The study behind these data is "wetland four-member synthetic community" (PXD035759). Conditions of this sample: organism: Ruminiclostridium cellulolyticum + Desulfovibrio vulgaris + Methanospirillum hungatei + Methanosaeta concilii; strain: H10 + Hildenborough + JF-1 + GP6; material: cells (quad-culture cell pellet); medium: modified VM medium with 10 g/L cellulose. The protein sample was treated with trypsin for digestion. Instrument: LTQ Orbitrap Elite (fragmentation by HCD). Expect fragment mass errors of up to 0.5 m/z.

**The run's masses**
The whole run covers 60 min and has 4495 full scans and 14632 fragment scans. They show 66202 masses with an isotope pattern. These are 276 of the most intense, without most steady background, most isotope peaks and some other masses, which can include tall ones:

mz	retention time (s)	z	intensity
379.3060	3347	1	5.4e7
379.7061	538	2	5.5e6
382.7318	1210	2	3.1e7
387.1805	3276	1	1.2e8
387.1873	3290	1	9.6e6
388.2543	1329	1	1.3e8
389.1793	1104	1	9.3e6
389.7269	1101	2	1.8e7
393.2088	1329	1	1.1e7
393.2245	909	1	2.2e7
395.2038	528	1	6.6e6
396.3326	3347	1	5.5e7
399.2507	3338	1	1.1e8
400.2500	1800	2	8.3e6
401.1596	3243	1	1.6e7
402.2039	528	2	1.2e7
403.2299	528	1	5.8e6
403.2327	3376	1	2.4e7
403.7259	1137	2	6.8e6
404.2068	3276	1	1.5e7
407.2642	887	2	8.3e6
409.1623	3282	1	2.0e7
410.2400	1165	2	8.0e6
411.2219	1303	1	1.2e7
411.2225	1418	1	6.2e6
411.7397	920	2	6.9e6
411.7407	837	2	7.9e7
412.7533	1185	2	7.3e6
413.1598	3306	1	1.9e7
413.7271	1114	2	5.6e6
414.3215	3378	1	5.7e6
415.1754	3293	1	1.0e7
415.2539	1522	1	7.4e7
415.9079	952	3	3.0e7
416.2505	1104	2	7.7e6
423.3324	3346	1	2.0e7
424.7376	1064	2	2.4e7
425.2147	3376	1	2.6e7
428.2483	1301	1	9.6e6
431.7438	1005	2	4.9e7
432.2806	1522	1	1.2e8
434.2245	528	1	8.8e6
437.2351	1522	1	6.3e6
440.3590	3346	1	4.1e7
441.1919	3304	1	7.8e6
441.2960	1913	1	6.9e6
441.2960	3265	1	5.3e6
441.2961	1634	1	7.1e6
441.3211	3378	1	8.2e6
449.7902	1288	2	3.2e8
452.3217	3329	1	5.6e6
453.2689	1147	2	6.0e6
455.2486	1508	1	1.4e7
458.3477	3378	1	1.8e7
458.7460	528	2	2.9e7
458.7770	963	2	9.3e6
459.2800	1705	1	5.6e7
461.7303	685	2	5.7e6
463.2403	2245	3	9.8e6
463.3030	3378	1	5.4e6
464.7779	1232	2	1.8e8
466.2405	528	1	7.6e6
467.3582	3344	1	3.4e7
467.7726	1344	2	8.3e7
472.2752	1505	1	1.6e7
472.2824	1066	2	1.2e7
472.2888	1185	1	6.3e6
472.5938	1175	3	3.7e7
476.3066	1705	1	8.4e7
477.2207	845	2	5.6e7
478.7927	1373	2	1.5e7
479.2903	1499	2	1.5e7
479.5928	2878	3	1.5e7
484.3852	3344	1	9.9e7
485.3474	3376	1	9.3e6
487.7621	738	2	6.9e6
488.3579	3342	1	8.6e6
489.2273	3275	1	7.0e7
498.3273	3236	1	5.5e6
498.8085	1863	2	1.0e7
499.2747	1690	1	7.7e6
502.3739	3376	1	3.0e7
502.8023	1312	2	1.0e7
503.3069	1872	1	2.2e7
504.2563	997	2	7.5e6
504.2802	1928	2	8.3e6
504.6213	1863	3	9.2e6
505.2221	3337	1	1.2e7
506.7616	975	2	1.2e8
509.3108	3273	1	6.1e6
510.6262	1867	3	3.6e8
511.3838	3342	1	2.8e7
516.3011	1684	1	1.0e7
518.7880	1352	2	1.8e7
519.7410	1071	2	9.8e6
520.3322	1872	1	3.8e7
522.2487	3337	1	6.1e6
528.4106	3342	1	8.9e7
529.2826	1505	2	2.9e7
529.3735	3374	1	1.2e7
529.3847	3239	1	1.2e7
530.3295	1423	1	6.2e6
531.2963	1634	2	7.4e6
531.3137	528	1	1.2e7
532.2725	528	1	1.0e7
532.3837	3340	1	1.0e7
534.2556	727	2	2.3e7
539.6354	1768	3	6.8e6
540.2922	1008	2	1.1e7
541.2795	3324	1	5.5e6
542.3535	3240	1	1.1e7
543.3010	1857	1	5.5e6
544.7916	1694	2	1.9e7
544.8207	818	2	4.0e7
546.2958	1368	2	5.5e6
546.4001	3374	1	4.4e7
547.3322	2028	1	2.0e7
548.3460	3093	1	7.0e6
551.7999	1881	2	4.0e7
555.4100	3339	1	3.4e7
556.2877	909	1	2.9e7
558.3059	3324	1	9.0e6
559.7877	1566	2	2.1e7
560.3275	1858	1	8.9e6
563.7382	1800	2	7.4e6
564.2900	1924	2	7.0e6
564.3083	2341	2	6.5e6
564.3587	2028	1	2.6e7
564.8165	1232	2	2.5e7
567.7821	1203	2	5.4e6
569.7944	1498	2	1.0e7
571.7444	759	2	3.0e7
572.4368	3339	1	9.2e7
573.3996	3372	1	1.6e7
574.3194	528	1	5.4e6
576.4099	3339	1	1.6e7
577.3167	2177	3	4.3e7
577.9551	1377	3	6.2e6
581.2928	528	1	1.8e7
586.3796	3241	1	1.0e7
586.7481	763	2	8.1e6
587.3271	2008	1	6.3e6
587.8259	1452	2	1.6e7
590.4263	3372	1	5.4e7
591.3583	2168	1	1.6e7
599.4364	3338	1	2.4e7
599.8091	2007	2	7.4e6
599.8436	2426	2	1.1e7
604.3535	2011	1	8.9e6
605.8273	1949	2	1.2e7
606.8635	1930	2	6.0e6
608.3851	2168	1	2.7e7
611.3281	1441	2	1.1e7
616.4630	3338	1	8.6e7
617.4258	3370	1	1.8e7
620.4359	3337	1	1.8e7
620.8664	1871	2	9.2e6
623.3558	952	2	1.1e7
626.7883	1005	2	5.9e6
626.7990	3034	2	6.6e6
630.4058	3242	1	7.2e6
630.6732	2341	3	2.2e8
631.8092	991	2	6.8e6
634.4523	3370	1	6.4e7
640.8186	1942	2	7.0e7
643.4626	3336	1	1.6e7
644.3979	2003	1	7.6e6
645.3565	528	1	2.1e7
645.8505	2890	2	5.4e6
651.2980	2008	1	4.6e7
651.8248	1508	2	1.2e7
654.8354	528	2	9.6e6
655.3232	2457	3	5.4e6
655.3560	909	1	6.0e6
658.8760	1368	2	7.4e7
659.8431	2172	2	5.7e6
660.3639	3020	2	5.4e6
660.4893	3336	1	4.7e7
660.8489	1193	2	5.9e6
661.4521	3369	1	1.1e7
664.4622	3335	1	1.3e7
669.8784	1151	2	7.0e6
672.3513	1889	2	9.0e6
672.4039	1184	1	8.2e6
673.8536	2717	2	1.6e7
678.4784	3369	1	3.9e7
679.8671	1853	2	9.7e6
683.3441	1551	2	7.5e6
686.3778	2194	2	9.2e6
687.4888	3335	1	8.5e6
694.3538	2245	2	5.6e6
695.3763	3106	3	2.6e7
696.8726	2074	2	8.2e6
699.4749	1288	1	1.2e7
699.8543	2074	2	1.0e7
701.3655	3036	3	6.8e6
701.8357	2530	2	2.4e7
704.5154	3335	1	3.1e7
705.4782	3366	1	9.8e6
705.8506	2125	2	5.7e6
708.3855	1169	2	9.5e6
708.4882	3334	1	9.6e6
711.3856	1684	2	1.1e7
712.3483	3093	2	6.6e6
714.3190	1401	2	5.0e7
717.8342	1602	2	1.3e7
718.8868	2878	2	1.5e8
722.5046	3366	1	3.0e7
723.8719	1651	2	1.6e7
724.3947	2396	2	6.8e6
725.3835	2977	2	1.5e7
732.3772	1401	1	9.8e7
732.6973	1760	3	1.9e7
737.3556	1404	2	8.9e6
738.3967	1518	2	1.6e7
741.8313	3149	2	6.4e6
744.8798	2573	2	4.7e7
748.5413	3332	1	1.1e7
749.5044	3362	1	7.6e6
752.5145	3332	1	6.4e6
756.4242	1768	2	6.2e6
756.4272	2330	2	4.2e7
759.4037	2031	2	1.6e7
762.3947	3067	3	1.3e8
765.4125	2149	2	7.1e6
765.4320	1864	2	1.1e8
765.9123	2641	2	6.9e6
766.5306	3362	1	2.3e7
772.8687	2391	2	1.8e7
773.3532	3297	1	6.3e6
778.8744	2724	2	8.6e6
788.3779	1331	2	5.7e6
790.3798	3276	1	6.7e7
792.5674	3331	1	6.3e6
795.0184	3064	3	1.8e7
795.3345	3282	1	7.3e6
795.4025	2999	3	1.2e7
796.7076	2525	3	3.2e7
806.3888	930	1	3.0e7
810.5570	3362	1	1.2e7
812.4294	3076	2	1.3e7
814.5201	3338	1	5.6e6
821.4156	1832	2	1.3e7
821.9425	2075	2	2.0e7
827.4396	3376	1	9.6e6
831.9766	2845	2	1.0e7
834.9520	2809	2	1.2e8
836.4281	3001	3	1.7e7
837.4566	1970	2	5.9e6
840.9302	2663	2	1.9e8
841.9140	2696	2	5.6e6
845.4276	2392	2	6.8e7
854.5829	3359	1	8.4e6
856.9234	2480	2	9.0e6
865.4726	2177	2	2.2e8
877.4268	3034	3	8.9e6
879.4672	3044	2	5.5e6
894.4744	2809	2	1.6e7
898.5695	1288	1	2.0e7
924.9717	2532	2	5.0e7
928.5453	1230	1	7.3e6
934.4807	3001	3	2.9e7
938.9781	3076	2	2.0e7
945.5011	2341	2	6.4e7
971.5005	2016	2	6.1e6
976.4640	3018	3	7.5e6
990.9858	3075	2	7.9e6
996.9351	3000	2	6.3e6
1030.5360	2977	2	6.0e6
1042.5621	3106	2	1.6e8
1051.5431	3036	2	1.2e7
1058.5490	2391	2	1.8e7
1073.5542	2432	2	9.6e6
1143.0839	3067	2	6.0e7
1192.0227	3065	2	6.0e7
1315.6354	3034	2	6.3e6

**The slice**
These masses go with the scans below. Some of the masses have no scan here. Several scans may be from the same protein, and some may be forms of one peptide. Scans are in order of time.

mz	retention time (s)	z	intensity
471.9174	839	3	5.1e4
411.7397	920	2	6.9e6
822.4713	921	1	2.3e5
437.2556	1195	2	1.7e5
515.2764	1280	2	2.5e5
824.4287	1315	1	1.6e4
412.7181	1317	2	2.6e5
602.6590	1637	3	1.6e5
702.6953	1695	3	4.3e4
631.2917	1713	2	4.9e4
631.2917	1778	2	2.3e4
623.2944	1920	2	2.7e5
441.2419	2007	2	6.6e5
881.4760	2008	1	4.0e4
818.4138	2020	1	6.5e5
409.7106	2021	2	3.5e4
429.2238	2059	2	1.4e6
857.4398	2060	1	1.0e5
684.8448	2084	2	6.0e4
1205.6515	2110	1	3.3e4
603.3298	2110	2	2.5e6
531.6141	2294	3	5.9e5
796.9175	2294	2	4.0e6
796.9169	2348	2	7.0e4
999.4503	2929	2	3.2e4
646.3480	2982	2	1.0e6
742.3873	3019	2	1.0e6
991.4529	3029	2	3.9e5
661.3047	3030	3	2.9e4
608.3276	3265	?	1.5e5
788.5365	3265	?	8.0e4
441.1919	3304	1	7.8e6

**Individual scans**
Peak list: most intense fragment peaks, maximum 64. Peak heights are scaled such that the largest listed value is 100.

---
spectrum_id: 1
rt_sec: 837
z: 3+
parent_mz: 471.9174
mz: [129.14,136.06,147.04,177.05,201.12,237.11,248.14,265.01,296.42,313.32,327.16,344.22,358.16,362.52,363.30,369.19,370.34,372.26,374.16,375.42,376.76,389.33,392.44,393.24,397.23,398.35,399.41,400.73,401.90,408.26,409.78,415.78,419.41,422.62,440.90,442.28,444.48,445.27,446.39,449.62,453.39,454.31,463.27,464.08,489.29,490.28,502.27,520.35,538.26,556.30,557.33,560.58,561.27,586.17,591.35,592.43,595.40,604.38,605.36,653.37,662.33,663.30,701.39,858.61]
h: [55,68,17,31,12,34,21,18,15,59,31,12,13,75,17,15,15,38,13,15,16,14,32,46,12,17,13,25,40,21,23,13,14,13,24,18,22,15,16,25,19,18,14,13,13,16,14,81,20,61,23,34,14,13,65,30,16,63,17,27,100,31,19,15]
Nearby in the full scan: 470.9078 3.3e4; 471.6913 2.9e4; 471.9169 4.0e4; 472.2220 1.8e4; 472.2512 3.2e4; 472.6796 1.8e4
Best hit: TYKYPVAAGTNTK (confidence 99%)
Source protein: Peptidase M16 domain protein (Ccel_2447, B8I611)
Fragment matches: 147.04: y(1) | 248.14: y(2) | 463.27: y(4) | 520.35: y(5) | 591.35: y(6) | 296.42: y(6)^2+ | 662.33: y(7) | 858.61: y(9) | 393.24: b(3) | 556.30: b(4) | 653.37: b(5) | 327.16: b(5)^2+ | 376.76: b(6)^2+ | 129.14: y(1)-18 | 344.22: y(3)-18 | 538.26: b(4)-18 | 237.11: a(2) | 502.27: y(5)-18 or y(10)-18^2+ | 136.06: immonium Y | 557.33: b(4) isotope | 592.43: y(6) isotope | 663.30: y(7) isotope

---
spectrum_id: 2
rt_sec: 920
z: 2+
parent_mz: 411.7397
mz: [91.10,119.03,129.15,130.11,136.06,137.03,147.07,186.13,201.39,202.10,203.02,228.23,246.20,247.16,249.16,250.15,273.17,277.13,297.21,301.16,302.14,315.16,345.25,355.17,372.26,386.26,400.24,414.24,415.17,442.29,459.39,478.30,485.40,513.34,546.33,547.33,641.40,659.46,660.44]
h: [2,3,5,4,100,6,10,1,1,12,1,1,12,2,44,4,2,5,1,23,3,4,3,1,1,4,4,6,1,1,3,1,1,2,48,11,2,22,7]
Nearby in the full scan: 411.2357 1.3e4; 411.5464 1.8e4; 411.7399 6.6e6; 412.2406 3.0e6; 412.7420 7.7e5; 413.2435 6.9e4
Best hit: YLSNVVK (confidence 99%)
Source protein: Peptidase M16 domain protein (Ccel_2447, B8I611)
Fragment matches: 147.07: y(1) | 246.20: y(2) | 345.25: y(3) | 459.39: y(4) | 546.33: y(5) | 659.46: y(6) | 277.13: b(2) | 129.15: y(1)-18 | 641.40: y(6)-18 | 249.16: a(2) | 547.33: y(5) isotope | 660.44: y(6) isotope

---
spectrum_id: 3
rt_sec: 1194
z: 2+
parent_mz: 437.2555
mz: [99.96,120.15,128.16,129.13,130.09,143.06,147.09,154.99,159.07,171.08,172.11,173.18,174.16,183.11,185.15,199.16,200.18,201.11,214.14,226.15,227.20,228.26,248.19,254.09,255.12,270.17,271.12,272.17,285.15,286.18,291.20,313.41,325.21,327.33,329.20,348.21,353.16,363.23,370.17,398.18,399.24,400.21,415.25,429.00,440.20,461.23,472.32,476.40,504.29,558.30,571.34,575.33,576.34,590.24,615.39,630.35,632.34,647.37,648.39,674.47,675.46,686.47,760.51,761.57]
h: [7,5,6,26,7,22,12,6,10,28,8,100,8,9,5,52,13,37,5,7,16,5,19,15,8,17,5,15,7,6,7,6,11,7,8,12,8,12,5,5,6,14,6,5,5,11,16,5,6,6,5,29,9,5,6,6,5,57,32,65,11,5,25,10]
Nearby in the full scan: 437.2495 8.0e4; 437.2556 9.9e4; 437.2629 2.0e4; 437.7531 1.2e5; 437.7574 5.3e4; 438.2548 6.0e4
Best hit: LLGNLDTK (confidence 99%)
Source protein: Peptidase M16 domain protein (Ccel_2447, B8I611)
Fragment matches: 147.09: y(1) | 248.19: y(2) | 363.23: y(3) | 476.40: y(4) | 590.24: y(5) | 647.37: y(6) | 760.51: y(7) | 227.20: b(2) | 398.18: b(4) | 129.13: y(1)-18 | 630.35: y(6)-17 | 199.16: a(2) | 648.39: y(6) isotope | 761.57: y(7) isotope

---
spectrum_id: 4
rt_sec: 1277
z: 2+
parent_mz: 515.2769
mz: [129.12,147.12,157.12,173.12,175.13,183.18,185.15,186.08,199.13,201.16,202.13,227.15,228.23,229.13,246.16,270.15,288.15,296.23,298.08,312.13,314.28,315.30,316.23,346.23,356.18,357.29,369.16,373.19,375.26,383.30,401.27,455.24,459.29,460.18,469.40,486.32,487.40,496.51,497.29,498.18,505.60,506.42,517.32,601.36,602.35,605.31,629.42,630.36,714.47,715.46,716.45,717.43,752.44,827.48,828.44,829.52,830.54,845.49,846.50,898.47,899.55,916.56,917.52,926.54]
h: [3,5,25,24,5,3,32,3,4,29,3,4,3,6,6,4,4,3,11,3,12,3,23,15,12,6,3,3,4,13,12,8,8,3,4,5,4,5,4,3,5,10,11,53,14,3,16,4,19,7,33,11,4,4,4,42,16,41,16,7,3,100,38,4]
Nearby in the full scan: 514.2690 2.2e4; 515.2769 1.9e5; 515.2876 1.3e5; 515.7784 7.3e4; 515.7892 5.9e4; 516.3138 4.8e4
Best hit: ISDLPEEVK (confidence 99%)
Source protein: Peptidase M16 domain protein (Ccel_2447, B8I611)
Fragment matches: 147.12: y(1) | 246.16: y(2) | 375.26: y(3) | 601.36: y(5) | 714.47: y(6) | 829.52: y(7) | 916.56: y(8) | 201.16: b(2) | 316.23: b(3) | 129.12: y(1)-18 | 229.13: y(2)-17 | 486.32: y(4)-18 | 898.47: y(8)-18 | 183.18: b(2)-18 | 298.08: b(3)-18 | 173.12: a(2) | 288.15: a(3) | 401.27: a(4) | 506.42: p-18^2+ | 602.35: y(5) isotope | 715.46: y(6) isotope | 830.54: y(7) isotope | 917.52: y(8) isotope

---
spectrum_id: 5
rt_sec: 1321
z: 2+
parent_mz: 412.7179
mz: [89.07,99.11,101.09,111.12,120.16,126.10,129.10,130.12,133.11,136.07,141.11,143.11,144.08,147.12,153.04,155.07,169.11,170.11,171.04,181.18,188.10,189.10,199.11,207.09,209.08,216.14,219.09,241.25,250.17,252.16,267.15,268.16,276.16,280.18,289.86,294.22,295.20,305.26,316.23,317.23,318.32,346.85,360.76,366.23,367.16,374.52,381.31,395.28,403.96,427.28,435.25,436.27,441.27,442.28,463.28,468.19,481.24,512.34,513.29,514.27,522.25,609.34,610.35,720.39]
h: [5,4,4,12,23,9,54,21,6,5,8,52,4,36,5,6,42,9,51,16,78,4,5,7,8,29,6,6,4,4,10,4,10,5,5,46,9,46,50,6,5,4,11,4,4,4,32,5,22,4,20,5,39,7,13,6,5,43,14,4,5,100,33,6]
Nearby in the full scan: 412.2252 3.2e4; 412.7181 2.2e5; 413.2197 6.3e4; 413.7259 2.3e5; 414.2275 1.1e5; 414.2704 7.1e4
Best hit: NTPAFFK (confidence 95%)
Source protein: ATP-grasp domain-containing protein (Ccel_0416, B8I5Y3)
Fragment matches: 147.12: y(1) | 294.22: y(2) | 441.27: y(3) | 512.34: y(4) | 609.34: y(5) | 305.26: y(5)^2+ | 216.14: b(2) | 129.10: y(1)-18 | 276.16: y(2)-18 | 199.11: b(2)-17 | 366.23: b(4)-18 | 188.10: a(2) | 403.96: p-18^2+ | 120.16: immonium F | 442.28: y(3) isotope | 610.35: y(5) isotope

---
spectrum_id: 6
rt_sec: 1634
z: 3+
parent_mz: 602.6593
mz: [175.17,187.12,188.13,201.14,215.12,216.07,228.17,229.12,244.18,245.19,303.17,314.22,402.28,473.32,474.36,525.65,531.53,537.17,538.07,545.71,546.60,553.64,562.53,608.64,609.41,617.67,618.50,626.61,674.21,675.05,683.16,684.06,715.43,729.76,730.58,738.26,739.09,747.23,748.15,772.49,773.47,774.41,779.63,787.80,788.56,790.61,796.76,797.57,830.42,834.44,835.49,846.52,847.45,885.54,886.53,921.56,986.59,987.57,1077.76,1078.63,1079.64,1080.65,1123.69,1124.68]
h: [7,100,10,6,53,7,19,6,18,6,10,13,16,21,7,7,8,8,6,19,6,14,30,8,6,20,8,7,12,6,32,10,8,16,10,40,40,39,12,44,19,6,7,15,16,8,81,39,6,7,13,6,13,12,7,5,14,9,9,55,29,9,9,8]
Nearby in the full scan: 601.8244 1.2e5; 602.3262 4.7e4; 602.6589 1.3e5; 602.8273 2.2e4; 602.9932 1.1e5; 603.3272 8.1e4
Best hit: DVVQLQHTIGNQAVQR (confidence 99%)
Source protein: Mannosyl-glycoprotein endo-beta-N-acetylglucosamidase (Ccel_1562, B8I2C1)
Fragment matches: 175.17: y(1) | 303.17: y(2) | 402.28: y(3) | 473.32: y(4) | 715.43: y(6) | 772.49: y(7) | 885.54: y(8) | 986.59: y(9) | 1123.69: y(10) | 562.53: y(10)^2+ | 626.61: y(11)^2+ | 683.16: y(12)^2+ | 747.23: y(13)^2+ | 796.76: y(14)^2+ | 215.12: b(2) | 314.22: b(3) | 921.56: b(8) | 187.12: a(2) | 474.36: y(4) isotope | 773.47: y(7) isotope | 886.53: y(8) isotope | 987.57: y(9) isotope | 1124.68: y(10) isotope

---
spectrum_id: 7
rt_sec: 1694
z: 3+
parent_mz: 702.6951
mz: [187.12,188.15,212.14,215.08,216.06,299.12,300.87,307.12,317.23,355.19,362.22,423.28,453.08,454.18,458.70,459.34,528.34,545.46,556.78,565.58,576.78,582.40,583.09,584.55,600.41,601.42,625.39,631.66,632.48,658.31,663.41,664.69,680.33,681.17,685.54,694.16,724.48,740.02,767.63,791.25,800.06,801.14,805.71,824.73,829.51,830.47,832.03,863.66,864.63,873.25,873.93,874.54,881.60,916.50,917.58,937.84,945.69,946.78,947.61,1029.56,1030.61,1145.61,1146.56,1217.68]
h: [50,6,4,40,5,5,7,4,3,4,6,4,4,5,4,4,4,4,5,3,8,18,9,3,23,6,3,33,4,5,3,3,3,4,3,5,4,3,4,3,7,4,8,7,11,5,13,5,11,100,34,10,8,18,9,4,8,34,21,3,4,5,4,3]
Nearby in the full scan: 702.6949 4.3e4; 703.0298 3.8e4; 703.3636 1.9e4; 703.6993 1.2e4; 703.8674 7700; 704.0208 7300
Best hit: TLFPNSTQSTISGGDPEKVK (confidence 99%)
Source protein: Peptidase M16 domain protein (Ccel_2447, B8I611)
Fragment matches: 600.41: y(5) | 829.51: y(8) | 916.50: y(9) | 1029.56: y(10) | 1217.68: y(12) | 767.63: y(15)^2+ | 873.25: y(17)^2+ | 946.78: y(18)^2+ | 631.66: y(18)^3+ | 215.08: b(2) | 362.22: b(3) | 459.34: b(4) | 187.12: a(2) | 582.40: y(5)-18 or y(17)^3+ | 601.42: y(5) isotope | 830.47: y(8) isotope | 917.58: y(9) isotope

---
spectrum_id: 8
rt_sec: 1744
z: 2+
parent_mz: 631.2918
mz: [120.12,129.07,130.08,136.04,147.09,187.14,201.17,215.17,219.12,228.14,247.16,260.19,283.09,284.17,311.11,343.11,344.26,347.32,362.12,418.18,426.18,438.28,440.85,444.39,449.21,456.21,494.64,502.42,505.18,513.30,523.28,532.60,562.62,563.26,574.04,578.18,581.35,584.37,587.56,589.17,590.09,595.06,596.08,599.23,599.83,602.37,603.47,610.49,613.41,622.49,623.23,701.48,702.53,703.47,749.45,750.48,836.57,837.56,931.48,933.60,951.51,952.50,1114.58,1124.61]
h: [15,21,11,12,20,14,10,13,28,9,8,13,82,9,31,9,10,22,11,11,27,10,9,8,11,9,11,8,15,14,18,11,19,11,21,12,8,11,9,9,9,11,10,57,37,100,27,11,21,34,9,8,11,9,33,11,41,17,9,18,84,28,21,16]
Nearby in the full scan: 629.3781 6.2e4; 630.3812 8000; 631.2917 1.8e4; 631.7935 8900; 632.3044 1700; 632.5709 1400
Best hit: M[Oxidation]YDSFPSASLK (confidence 99%)
Source protein: Mannosyl-glycoprotein endo-beta-N-acetylglucosamidase (Ccel_1562, B8I2C1)
Fragment matches: 147.09: y(1) | 260.19: y(2) | 347.32: y(3) | 418.18: y(4) | 505.18: y(5) | 602.37: y(6) | 749.45: y(7) | 836.57: y(8) | 951.51: y(9) | 1114.58: y(10) | 311.11: b(2) | 426.18: b(3) | 513.30: b(4) | 129.07: y(1)-18 | 584.37: y(6)-18 | 283.09: a(2) | 622.49: p-18^2+ | 136.04: immonium Y | 603.47: y(6) isotope | 750.48: y(7) isotope | 837.56: y(8) isotope | 952.50: y(9) isotope

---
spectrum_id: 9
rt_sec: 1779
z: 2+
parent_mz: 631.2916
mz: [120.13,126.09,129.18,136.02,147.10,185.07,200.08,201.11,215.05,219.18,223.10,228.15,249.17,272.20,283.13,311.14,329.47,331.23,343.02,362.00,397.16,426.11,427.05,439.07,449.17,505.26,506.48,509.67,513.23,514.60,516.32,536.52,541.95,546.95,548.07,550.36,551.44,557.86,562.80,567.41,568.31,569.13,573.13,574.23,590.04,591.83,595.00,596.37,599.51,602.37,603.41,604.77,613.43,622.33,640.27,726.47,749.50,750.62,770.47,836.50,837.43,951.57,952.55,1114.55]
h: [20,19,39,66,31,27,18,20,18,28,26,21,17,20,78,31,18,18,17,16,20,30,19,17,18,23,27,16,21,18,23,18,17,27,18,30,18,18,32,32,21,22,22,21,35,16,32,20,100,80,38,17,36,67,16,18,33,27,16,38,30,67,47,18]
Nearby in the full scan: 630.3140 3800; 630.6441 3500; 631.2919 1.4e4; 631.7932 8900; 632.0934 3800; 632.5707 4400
The same precursor as scan 8. Shared peaks include that scan's b(4), y(1), y(5), y(6), y(7), y(8), y(9) and y(10).
Best hit: M[Oxidation]YDSFPSASLK (confidence 99%)
Source protein: Mannosyl-glycoprotein endo-beta-N-acetylglucosamidase (Ccel_1562, B8I2C1)
Fragment matches: 147.10: y(1) | 505.26: y(5) | 602.37: y(6) | 749.50: y(7) | 836.50: y(8) | 951.57: y(9) | 1114.55: y(10) | 557.86: y(10)^2+ | 311.14: b(2) | 426.11: b(3) | 513.23: b(4) | 129.18: y(1)-18 | 283.13: a(2) | 622.33: p-18^2+ | 120.13: immonium F | 136.02: immonium Y | 603.41: y(6) isotope | 952.55: y(9) isotope

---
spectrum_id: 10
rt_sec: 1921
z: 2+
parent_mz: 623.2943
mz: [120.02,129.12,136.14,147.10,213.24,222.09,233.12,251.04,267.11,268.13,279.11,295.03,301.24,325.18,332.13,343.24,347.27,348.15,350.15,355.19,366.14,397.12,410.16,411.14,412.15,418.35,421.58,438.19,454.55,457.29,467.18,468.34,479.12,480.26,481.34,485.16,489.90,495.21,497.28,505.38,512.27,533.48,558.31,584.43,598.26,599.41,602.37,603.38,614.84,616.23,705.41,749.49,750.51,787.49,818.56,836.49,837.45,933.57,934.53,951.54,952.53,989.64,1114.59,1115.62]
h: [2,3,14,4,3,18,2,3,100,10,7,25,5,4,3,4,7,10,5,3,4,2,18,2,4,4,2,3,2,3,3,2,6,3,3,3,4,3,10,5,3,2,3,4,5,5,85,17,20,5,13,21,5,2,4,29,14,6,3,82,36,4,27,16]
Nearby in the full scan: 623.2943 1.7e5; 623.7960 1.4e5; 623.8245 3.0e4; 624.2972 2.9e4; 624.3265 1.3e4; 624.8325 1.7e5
Against scan 9, the neutral mass is about 15.99 Da lighter. The peaks in common include that scan's y(1), y(5), y(6), y(7), y(8), y(9) and y(10). Moved by the same mass: that scan's b(2) to 295.03, b(3) to 410.16, b(4) to 497.28.
Best hit: MYDSFPSASLK (confidence 99%)
Source protein: Mannosyl-glycoprotein endo-beta-N-acetylglucosamidase (Ccel_1562, B8I2C1)
Fragment matches: 147.10: y(1) | 347.27: y(3) | 418.35: y(4) | 505.38: y(5) | 602.37: y(6) | 749.49: y(7) | 836.49: y(8) | 951.54: y(9) | 1114.59: y(10) | 295.03: b(2) | 410.16: b(3) | 497.28: b(4) | 129.12: y(1)-18 | 584.43: y(6)-18 | 818.56: y(8)-18 | 933.57: y(9)-18 | 479.12: b(4)-18 | 267.11: a(2) | 136.14: immonium Y | 411.14: b(3) isotope | 603.38: y(6) isotope | 750.51: y(7) isotope | 837.45: y(8) isotope | 952.53: y(9) isotope | 1115.62: y(10) isotope

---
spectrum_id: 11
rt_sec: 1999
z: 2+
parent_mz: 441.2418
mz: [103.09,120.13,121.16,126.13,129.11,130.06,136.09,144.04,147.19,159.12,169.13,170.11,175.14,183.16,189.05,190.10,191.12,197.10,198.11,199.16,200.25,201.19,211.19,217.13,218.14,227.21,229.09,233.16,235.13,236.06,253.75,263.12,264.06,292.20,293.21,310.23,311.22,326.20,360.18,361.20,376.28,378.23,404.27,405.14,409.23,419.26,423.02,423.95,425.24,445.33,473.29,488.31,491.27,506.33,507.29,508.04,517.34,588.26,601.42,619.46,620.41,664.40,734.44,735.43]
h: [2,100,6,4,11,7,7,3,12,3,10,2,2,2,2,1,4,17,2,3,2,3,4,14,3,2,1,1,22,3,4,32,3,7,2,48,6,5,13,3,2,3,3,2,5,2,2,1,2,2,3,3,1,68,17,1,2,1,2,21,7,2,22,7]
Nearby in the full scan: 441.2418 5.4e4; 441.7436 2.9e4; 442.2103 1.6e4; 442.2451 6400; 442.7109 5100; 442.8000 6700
Best hit: FDIPVYK (confidence 99%)
Source protein: Mannosyl-glycoprotein endo-beta-N-acetylglucosamidase (Ccel_1562, B8I2C1)
Fragment matches: 147.19: y(1) | 310.23: y(2) | 409.23: y(3) | 506.33: y(4) | 253.75: y(4)^2+ | 619.46: y(5) | 734.44: y(6) | 263.12: b(2) | 473.29: b(4) | 735.43: b(6) | 129.11: y(1)-18 | 292.20: y(2)-18 | 488.31: y(4)-18 | 601.42: y(5)-18 | 235.13: a(2) | 136.09: immonium Y | 507.29: y(4) isotope | 620.41: y(5) isotope

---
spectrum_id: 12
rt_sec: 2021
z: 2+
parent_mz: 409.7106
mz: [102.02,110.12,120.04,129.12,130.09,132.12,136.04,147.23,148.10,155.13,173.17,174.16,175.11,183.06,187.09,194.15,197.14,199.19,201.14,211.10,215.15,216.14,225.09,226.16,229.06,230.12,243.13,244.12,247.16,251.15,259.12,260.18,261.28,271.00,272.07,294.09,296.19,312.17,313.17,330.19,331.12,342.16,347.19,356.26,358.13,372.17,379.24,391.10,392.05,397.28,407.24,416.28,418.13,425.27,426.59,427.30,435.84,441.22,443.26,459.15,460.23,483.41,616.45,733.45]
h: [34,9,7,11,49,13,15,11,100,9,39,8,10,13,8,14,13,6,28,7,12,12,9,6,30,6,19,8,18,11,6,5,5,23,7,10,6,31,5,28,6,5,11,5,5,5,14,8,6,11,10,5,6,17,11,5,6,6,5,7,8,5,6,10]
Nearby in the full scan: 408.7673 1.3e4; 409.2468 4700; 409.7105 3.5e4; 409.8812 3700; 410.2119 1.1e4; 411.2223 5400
Best hit: ELSIEVE (confidence 98%)
Source protein: Baseplate protein J-like domain-containing protein (Ccel_1513, B8I239)
Fragment matches: 148.10: y(1) | 247.16: y(2) | 243.13: b(2) | 330.19: b(3) | 443.26: b(4) | 130.09: y(1)-18 | 358.13: y(3)-18 | 225.09: b(2)-18 | 312.17: b(3)-18 | 425.27: b(4)-18 | 102.02: a(1) | 215.15: a(2)

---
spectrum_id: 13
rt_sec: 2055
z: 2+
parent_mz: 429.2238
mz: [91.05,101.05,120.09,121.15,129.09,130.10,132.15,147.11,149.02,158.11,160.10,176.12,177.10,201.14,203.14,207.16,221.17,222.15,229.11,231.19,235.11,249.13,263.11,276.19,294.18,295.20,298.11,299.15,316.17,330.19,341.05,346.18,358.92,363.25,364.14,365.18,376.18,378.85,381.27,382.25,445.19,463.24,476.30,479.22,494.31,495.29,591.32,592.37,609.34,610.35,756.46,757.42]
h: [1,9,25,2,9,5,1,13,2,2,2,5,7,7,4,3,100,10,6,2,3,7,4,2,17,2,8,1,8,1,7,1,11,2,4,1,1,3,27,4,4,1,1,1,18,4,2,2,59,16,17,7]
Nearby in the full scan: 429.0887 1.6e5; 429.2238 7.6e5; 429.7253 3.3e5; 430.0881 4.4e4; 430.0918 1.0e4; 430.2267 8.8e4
Best hit: TFDISFK (confidence 99%)
Source protein: Peptidase M16 domain protein (Ccel_2447, B8I611)
Fragment matches: 147.11: y(1) | 294.18: y(2) | 381.27: y(3) | 494.31: y(4) | 609.34: y(5) | 756.46: y(6) | 378.85: y(6)^2+ | 249.13: b(2) | 364.14: b(3) | 129.09: y(1)-18 | 276.19: y(2)-18 | 591.32: y(5)-18 | 592.37: y(5)-17 | 221.17: a(2) | 120.09: immonium F | 365.18: b(3) isotope | 382.25: y(3) isotope | 495.29: y(4) isotope | 610.35: y(5) isotope | 757.42: y(6) isotope

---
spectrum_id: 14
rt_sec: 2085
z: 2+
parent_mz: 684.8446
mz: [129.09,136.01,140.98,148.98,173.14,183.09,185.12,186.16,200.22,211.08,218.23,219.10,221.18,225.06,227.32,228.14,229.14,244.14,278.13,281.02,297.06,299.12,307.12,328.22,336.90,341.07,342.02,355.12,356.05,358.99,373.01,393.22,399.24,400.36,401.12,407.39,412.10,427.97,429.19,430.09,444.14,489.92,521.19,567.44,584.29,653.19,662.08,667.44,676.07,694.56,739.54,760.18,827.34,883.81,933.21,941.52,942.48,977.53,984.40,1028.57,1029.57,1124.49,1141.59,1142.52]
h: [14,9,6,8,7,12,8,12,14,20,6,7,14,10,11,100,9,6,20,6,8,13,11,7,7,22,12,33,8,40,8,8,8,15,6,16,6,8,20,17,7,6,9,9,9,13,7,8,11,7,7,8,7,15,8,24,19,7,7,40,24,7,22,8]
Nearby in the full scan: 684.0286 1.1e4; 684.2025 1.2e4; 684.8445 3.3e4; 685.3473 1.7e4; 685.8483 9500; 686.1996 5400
Best hit: LNISGTVYNEMK (confidence 99%)
Source protein: Peptidase M16 domain protein (Ccel_2447, B8I611)
Fragment matches: 278.13: y(2) | 407.39: y(3) | 521.19: y(4) | 941.52: y(8) | 1028.57: y(9) | 1141.59: y(10) | 228.14: b(2) | 341.07: b(3) | 129.09: y(1)-18 | 1124.49: y(10)-17 | 211.08: b(2)-17 | 200.22: a(2) | 400.36: a(4) | 676.07: p-18^2+ | 136.01: immonium Y | 1029.57: y(9) isotope | 1142.52: y(10) isotope

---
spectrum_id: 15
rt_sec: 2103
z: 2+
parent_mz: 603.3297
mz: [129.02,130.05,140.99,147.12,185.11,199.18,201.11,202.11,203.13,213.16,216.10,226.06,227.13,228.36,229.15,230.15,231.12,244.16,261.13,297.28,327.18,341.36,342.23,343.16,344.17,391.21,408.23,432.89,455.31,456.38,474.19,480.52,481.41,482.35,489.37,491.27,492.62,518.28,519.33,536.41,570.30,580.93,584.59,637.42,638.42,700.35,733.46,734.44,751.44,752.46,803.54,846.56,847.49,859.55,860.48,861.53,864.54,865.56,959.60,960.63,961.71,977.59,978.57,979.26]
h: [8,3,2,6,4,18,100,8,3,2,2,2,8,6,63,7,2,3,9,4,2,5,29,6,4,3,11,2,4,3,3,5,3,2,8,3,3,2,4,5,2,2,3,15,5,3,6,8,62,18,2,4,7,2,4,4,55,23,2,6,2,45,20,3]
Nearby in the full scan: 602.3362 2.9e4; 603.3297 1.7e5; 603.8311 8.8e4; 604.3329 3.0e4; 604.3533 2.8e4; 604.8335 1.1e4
Best hit: DILLNTQFNK (confidence 99%)
Source protein: Peptidase M16 domain protein (Ccel_2447, B8I611)
Fragment matches: 147.12: y(1) | 261.13: y(2) | 408.23: y(3) | 536.41: y(4) | 637.42: y(5) | 751.44: y(6) | 864.54: y(7) | 977.59: y(8) | 229.15: b(2) | 342.23: b(3) | 455.31: b(4) | 244.16: y(2)-17 | 391.21: y(3)-17 | 518.28: y(4)-18 | 519.33: y(4)-17 | 733.46: y(6)-18 | 734.44: y(6)-17 | 846.56: y(7)-18 | 847.49: y(7)-17 | 959.60: y(8)-18 | 960.63: y(8)-17 | 201.11: a(2) | 638.42: y(5) isotope | 752.46: y(6) isotope | 865.56: y(7) isotope | 961.71: y(8)-17 isotope | 978.57: y(8) isotope

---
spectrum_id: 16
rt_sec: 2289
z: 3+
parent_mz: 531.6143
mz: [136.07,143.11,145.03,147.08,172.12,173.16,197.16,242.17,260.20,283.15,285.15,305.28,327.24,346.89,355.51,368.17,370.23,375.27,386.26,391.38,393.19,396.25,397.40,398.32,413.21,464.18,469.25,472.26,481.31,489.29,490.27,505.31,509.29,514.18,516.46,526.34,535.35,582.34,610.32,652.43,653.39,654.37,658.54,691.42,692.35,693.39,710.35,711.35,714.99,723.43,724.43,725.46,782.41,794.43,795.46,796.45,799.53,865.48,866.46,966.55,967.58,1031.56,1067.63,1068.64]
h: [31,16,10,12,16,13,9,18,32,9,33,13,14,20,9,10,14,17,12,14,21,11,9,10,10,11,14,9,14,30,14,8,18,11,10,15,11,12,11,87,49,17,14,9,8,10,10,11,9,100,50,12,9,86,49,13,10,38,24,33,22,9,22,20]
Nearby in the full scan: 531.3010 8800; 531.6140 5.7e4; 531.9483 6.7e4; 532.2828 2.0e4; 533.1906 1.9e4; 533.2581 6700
Best hit: GALGNITTAAAYNDLK (confidence 99%)
Source protein: Peptidase M16 domain protein (Ccel_2447, B8I611)
Fragment matches: 147.08: y(1) | 260.20: y(2) | 375.27: y(3) | 489.29: y(4) | 652.43: y(5) | 723.43: y(6) | 794.43: y(7) | 865.48: y(8) | 966.55: y(9) | 1067.63: y(10) | 242.17: b(3) | 413.21: b(5) | 526.34: b(6) | 799.53: b(9) | 472.26: y(4)-17 | 396.25: b(5)-17 | 509.29: b(6)-17 | 391.38: b(9)-18^2+ | 658.54: b(14)-18^2+ | 714.99: b(15)-18^2+ | 136.07: immonium Y | 653.39: y(5) isotope | 724.43: y(6) isotope | 795.46: y(7) isotope | 866.46: y(8) isotope | 967.58: y(9) isotope

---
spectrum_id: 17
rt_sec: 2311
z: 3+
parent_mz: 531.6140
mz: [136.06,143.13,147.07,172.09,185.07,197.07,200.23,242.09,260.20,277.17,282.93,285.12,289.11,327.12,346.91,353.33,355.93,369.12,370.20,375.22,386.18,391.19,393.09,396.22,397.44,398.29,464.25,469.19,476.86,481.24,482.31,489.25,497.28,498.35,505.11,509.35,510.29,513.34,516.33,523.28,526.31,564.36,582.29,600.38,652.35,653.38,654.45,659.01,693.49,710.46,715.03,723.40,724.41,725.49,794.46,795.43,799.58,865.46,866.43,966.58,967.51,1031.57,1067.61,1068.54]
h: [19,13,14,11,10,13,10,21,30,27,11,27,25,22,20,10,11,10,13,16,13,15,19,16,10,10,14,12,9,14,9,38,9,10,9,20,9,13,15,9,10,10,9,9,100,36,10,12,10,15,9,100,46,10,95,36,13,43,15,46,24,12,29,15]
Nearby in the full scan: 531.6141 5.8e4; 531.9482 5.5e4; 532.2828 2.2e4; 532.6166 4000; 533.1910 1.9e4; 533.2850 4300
Same precursor as scan 16 and at about the same time. The peaks in common include that scan's y(3), y(4), y(5), y(6), y(7), y(8), y(9) and y(10).
Best hit: GALGNITTAAAYNDLK (confidence 99%)
Source protein: Peptidase M16 domain protein (Ccel_2447, B8I611)
Fragment matches: 147.07: y(1) | 260.20: y(2) | 375.22: y(3) | 489.25: y(4) | 652.35: y(5) | 723.40: y(6) | 794.46: y(7) | 865.46: y(8) | 966.58: y(9) | 1067.61: y(10) | 242.09: b(3) | 526.31: b(6) | 799.58: b(9) | 396.22: b(5)-17 | 391.19: b(9)-18^2+ | 715.03: b(15)-18^2+ | 498.35: a(6) | 136.06: immonium Y | 653.38: y(5) isotope | 724.41: y(6) isotope | 795.43: y(7) isotope | 866.43: y(8) isotope | 967.51: y(9) isotope | 1068.54: y(10) isotope

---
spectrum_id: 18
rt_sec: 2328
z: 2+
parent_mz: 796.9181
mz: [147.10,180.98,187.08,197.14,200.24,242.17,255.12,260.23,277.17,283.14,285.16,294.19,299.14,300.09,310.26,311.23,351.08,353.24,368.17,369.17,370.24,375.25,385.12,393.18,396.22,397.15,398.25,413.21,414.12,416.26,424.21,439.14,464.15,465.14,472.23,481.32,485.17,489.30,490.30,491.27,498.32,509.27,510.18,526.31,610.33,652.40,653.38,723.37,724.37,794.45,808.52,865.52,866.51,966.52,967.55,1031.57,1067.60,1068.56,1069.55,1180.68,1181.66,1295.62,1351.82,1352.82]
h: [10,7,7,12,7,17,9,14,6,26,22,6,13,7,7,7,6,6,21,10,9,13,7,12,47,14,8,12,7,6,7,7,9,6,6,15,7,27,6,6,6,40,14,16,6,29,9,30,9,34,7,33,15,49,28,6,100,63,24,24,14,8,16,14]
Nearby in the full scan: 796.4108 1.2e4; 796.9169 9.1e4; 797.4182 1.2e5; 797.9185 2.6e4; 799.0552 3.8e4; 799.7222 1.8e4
The same neutral mass as scan 16, in a different charge state. Shared peaks include that scan's y(3), y(4), y(5), y(6), y(7), y(8), y(9) and y(10).
Best hit: GALGNITTAAAYNDLK (confidence 99%)
Source protein: Peptidase M16 domain protein (Ccel_2447, B8I611)
Fragment matches: 147.10: y(1) | 260.23: y(2) | 375.25: y(3) | 489.30: y(4) | 652.40: y(5) | 723.37: y(6) | 794.45: y(7) | 865.52: y(8) | 966.52: y(9) | 1067.60: y(10) | 1180.68: y(11) | 1351.82: y(13) | 242.17: b(3) | 299.14: b(4) | 413.21: b(5) | 526.31: b(6) | 472.23: y(4)-17 | 424.21: y(8)-18^2+ | 396.22: b(5)-17 | 509.27: b(6)-17 | 610.33: b(7)-17 | 385.12: a(5) | 498.32: a(6) | 397.15: b(5)-17 isotope | 490.30: y(4) isotope | 510.18: b(6)-17 isotope | 653.38: y(5) isotope | 724.37: y(6) isotope | 866.51: y(8) isotope | 967.55: y(9) isotope | 1068.56: y(10) isotope | 1181.66: y(11) isotope | 1352.82: y(13) isotope

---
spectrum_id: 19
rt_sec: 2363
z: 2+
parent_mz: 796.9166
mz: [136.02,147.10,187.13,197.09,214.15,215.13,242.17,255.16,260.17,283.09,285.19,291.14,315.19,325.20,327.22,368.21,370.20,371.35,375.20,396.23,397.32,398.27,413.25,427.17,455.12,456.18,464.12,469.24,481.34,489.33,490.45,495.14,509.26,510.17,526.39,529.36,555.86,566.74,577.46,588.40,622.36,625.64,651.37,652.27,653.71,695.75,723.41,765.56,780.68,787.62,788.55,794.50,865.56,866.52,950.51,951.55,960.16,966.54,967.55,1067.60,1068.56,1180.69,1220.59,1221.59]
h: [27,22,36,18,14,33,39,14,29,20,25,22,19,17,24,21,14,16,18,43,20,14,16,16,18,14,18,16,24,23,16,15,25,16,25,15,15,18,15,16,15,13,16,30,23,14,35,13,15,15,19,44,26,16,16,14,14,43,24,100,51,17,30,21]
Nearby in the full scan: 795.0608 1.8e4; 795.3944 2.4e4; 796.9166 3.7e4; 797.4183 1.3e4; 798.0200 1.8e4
Same neutral mass as scan 17, at another charge. Shared peaks include that scan's y(3), y(4), y(5), y(6), y(7), y(8), y(9) and y(10).
Best hit: GALGNITTAAAYNDLK (confidence 99%)
Source protein: Peptidase M16 domain protein (Ccel_2447, B8I611)
Fragment matches: 147.10: y(1) | 260.17: y(2) | 375.20: y(3) | 489.33: y(4) | 652.27: y(5) | 723.41: y(6) | 794.50: y(7) | 865.56: y(8) | 966.54: y(9) | 1067.60: y(10) | 1180.69: y(11) | 242.17: b(3) | 413.25: b(5) | 526.39: b(6) | 396.23: b(5)-17 | 509.26: b(6)-17 | 214.15: a(3) | 136.02: immonium Y | 866.52: y(8) isotope | 967.55: y(9) isotope | 1068.56: y(10) isotope

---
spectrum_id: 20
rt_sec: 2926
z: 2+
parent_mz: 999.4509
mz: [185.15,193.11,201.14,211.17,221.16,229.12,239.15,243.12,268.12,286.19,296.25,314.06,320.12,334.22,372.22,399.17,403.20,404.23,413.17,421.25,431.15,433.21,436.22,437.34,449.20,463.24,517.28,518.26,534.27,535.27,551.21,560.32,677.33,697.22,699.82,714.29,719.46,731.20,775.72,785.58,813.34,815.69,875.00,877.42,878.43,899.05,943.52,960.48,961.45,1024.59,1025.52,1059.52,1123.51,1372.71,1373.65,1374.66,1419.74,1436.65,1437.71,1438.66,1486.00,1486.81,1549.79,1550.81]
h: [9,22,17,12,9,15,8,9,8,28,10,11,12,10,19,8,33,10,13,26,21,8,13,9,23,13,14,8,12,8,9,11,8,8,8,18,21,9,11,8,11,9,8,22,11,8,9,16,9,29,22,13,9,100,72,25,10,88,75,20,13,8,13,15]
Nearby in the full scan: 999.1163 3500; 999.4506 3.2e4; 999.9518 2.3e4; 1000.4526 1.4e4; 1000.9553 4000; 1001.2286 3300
Best hit: EVGYLPSEVFYYDNM[Oxidation]R (confidence 99%)
Source protein: ABC transporter related (Ccel_2159, B8I468)
Fragment matches: 436.22: y(3) | 551.21: y(4) | 714.29: y(5) | 877.42: y(6) | 1024.59: y(7) | 1123.51: y(8) | 1436.65: y(11) | 1549.79: y(12) | 229.12: b(2) | 286.19: b(3) | 449.20: b(4) | 697.22: y(5)-17 | 211.17: b(2)-18 | 268.12: b(3)-18 | 431.15: b(4)-18 | 201.14: a(2) | 421.25: a(4) | 534.27: y(4)-17 or a(5) | 878.43: y(6) isotope | 1025.52: y(7) isotope | 1437.71: y(11) isotope | 1550.81: y(12) isotope

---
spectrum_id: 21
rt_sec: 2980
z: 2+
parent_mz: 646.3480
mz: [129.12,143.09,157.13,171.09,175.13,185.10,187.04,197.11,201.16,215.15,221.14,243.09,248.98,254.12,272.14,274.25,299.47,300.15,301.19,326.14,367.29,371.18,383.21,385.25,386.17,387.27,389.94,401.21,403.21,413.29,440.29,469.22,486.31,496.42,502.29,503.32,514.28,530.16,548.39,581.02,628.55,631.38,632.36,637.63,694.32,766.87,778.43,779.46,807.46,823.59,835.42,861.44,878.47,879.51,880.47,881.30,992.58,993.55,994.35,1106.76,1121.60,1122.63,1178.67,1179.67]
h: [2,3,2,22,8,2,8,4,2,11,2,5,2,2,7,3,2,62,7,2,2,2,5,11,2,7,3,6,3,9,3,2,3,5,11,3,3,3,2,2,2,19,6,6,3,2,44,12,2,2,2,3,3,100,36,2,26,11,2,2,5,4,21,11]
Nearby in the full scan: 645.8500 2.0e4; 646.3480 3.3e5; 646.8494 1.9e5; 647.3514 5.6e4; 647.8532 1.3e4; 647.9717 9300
Best hit: LGEITFEDLVR (confidence 99%)
Source protein: Baseplate protein J-like domain-containing protein (Ccel_1513, B8I239)
Fragment matches: 175.13: y(1) | 274.25: y(2) | 387.27: y(3) | 502.29: y(4) | 631.38: y(5) | 778.43: y(6) | 389.94: y(6)^2+ | 879.51: y(7) | 440.29: y(7)^2+ | 992.58: y(8) | 1121.60: y(9) | 1178.67: y(10) | 171.09: b(2) | 300.15: b(3) | 413.29: b(4) | 514.28: b(5) | 157.13: y(1)-18 | 861.44: y(7)-18 | 496.42: b(5)-18 | 143.09: a(2) | 272.14: a(3) | 385.25: a(4) | 486.31: a(5) | 503.32: y(4) isotope | 632.36: y(5) isotope | 779.46: y(6) isotope | 880.47: y(7) isotope | 993.55: y(8) isotope | 1122.63: y(9) isotope | 1179.67: y(10) isotope

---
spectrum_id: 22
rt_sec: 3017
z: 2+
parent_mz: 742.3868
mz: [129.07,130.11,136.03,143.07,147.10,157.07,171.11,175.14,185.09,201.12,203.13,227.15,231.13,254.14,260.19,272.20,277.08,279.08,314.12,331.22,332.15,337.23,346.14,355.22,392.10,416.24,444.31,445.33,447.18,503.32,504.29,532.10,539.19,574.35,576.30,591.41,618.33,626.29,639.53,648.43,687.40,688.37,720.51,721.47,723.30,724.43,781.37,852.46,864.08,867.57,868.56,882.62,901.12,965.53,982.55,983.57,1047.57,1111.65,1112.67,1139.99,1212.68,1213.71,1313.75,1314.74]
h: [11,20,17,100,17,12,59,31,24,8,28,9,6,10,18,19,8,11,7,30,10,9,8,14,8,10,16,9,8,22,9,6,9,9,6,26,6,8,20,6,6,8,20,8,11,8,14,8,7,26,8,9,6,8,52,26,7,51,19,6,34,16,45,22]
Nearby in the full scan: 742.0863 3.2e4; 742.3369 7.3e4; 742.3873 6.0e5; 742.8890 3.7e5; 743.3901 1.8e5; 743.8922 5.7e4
Best hit: AVTTEDFEFLALK (confidence 99%)
Source protein: Baseplate protein J-like domain-containing protein (Ccel_1513, B8I239)
Fragment matches: 147.10: y(1) | 260.19: y(2) | 331.22: y(3) | 444.31: y(4) | 591.41: y(5) | 720.51: y(6) | 867.57: y(7) | 982.55: y(8) | 1111.65: y(9) | 1212.68: y(10) | 1313.75: y(11) | 171.11: b(2) | 272.20: b(3) | 129.07: y(1)-18 | 130.11: y(1)-17 | 314.12: y(3)-17 | 574.35: y(5)-17 | 965.53: y(8)-17 | 648.43: y(11)-18^2+ | 254.14: b(3)-18 | 355.22: b(4)-18 | 143.07: a(2) | 721.47: y(6) isotope | 868.56: y(7) isotope | 983.57: y(8) isotope | 1112.67: y(9) isotope | 1213.71: y(10) isotope | 1314.74: y(11) isotope

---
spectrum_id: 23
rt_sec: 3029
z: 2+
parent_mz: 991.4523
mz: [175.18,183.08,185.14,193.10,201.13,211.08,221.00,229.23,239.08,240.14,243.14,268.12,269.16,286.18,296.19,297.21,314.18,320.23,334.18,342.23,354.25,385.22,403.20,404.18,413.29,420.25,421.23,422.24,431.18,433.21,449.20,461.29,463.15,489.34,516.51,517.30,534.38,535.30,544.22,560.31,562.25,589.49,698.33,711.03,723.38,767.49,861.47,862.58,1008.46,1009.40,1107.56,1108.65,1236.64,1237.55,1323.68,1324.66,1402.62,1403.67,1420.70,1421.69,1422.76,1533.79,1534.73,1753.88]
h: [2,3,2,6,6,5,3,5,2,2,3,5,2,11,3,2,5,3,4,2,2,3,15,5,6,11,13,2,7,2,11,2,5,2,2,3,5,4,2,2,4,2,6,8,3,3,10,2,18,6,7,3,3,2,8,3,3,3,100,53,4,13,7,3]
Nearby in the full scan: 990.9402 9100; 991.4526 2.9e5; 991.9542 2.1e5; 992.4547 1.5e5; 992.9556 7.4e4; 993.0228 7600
Compared with scan 20, the neutral mass is about 16.00 Da lighter. The peaks in common include scan 20's b(2), b(3) and b(4). Moved by the same mass: that scan's y(3) to 420.25, y(4) to 535.30, y(5) to 698.33, y(6) to 861.47, y(7) to 1008.46.
Best hit: EVGYLPSEVFYYDNMR (confidence 99%)
Source protein: ABC transporter related (Ccel_2159, B8I468)
Fragment matches: 175.18: y(1) | 420.25: y(3) | 535.30: y(4) | 698.33: y(5) | 861.47: y(6) | 1008.46: y(7) | 1107.56: y(8) | 1236.64: y(9) | 1323.68: y(10) | 1420.70: y(11) | 711.03: y(11)^2+ | 1533.79: y(12) | 767.49: y(12)^2+ | 1753.88: y(14) | 229.23: b(2) | 286.18: b(3) | 449.20: b(4) | 562.25: b(5) | 403.20: y(3)-17 | 517.30: y(4)-18 | 1402.62: y(11)-18 | 1403.67: y(11)-17 | 211.08: b(2)-18 | 268.12: b(3)-18 | 431.18: b(4)-18 | 544.22: b(5)-18 | 201.13: a(2) | 421.23: a(4) | 534.38: a(5) | 404.18: y(3)-17 isotope | 862.58: y(6) isotope | 1009.40: y(7) isotope | 1108.65: y(8) isotope | 1237.55: y(9) isotope | 1324.66: y(10) isotope | 1421.69: y(11) isotope

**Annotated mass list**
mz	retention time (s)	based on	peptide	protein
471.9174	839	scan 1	TYKYPVAAGTNTK	Peptidase M16 domain protein (B8I611)
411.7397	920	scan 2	YLSNVVK	Peptidase M16 domain protein (B8I611)
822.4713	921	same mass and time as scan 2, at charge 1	YLSNVVK	Peptidase M16 domain protein (B8I611)
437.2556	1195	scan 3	LLGNLDTK	Peptidase M16 domain protein (B8I611)
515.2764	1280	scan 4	ISDLPEEVK	Peptidase M16 domain protein (B8I611)
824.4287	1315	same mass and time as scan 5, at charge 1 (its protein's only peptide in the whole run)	NTPAFFK	ATP-grasp domain-containing protein (B8I5Y3) (rests on one peptide)
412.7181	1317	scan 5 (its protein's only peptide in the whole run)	NTPAFFK	ATP-grasp domain-containing protein (B8I5Y3) (rests on one peptide)
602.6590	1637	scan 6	DVVQLQHTIGNQAVQR	Mannosyl-glycoprotein endo-beta-N-acetylglucosamidase (B8I2C1)
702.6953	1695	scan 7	TLFPNSTQSTISGGDPEKVK	Peptidase M16 domain protein (B8I611)
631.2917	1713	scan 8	M[Oxidation]YDSFPSASLK	Mannosyl-glycoprotein endo-beta-N-acetylglucosamidase (B8I2C1)
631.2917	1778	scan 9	M[Oxidation]YDSFPSASLK	Mannosyl-glycoprotein endo-beta-N-acetylglucosamidase (B8I2C1)
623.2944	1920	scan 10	MYDSFPSASLK	Mannosyl-glycoprotein endo-beta-N-acetylglucosamidase (B8I2C1)
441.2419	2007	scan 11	FDIPVYK	Mannosyl-glycoprotein endo-beta-N-acetylglucosamidase (B8I2C1)
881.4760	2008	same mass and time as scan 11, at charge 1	FDIPVYK	Mannosyl-glycoprotein endo-beta-N-acetylglucosamidase (B8I2C1)
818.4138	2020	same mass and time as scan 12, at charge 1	ELSIEVE	Baseplate protein J-like domain-containing protein (B8I239)
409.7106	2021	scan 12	ELSIEVE	Baseplate protein J-like domain-containing protein (B8I239)
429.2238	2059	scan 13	TFDISFK	Peptidase M16 domain protein (B8I611)
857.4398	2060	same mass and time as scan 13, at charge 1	TFDISFK	Peptidase M16 domain protein (B8I611)
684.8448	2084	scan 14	LNISGTVYNEMK	Peptidase M16 domain protein (B8I611)
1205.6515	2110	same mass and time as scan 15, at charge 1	DILLNTQFNK	Peptidase M16 domain protein (B8I611)
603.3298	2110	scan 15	DILLNTQFNK	Peptidase M16 domain protein (B8I611)
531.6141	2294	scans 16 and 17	GALGNITTAAAYNDLK	Peptidase M16 domain protein (B8I611)
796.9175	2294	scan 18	GALGNITTAAAYNDLK	Peptidase M16 domain protein (B8I611)
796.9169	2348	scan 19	GALGNITTAAAYNDLK	Peptidase M16 domain protein (B8I611)
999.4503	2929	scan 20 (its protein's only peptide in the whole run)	EVGYLPSEVFYYDNM[Oxidation]R	ABC transporter related (B8I468) (rests on one peptide)
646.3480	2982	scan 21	LGEITFEDLVR	Baseplate protein J-like domain-containing protein (B8I239)
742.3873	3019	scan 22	AVTTEDFEFLALK	Baseplate protein J-like domain-containing protein (B8I239)
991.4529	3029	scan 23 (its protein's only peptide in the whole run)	EVGYLPSEVFYYDNMR	ABC transporter related (B8I468) (rests on one peptide)
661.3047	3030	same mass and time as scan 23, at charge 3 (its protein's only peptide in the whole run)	EVGYLPSEVFYYDNMR	ABC transporter related (B8I468) (rests on one peptide)
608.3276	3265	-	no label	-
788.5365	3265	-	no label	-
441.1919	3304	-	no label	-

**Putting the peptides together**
- Scans 1, 2, 3, 4, 7, 13, 14, 15, 16, 17, 18 and 19: 9 peptides of Peptidase M16 domain protein (Ccel_2447, B8I611). These scans cover residues 83-89, 191-238, 305-317, 401-407, 555-563, 613-620 and 677-686 of its 1137 residues.
- Scans 6, 8, 9, 10 and 11: 3 peptides of Mannosyl-glycoprotein endo-beta-N-acetylglucosamidase (Ccel_1562, B8I2C1). These scans cover residues 54-69 and 528-545 of its 545 residues.
- Scans 12, 21 and 22: 3 peptides of Baseplate protein J-like domain-containing protein (Ccel_1513, B8I239). These scans cover residues 8-18, 100-112 and 283-289 of its 289 residues.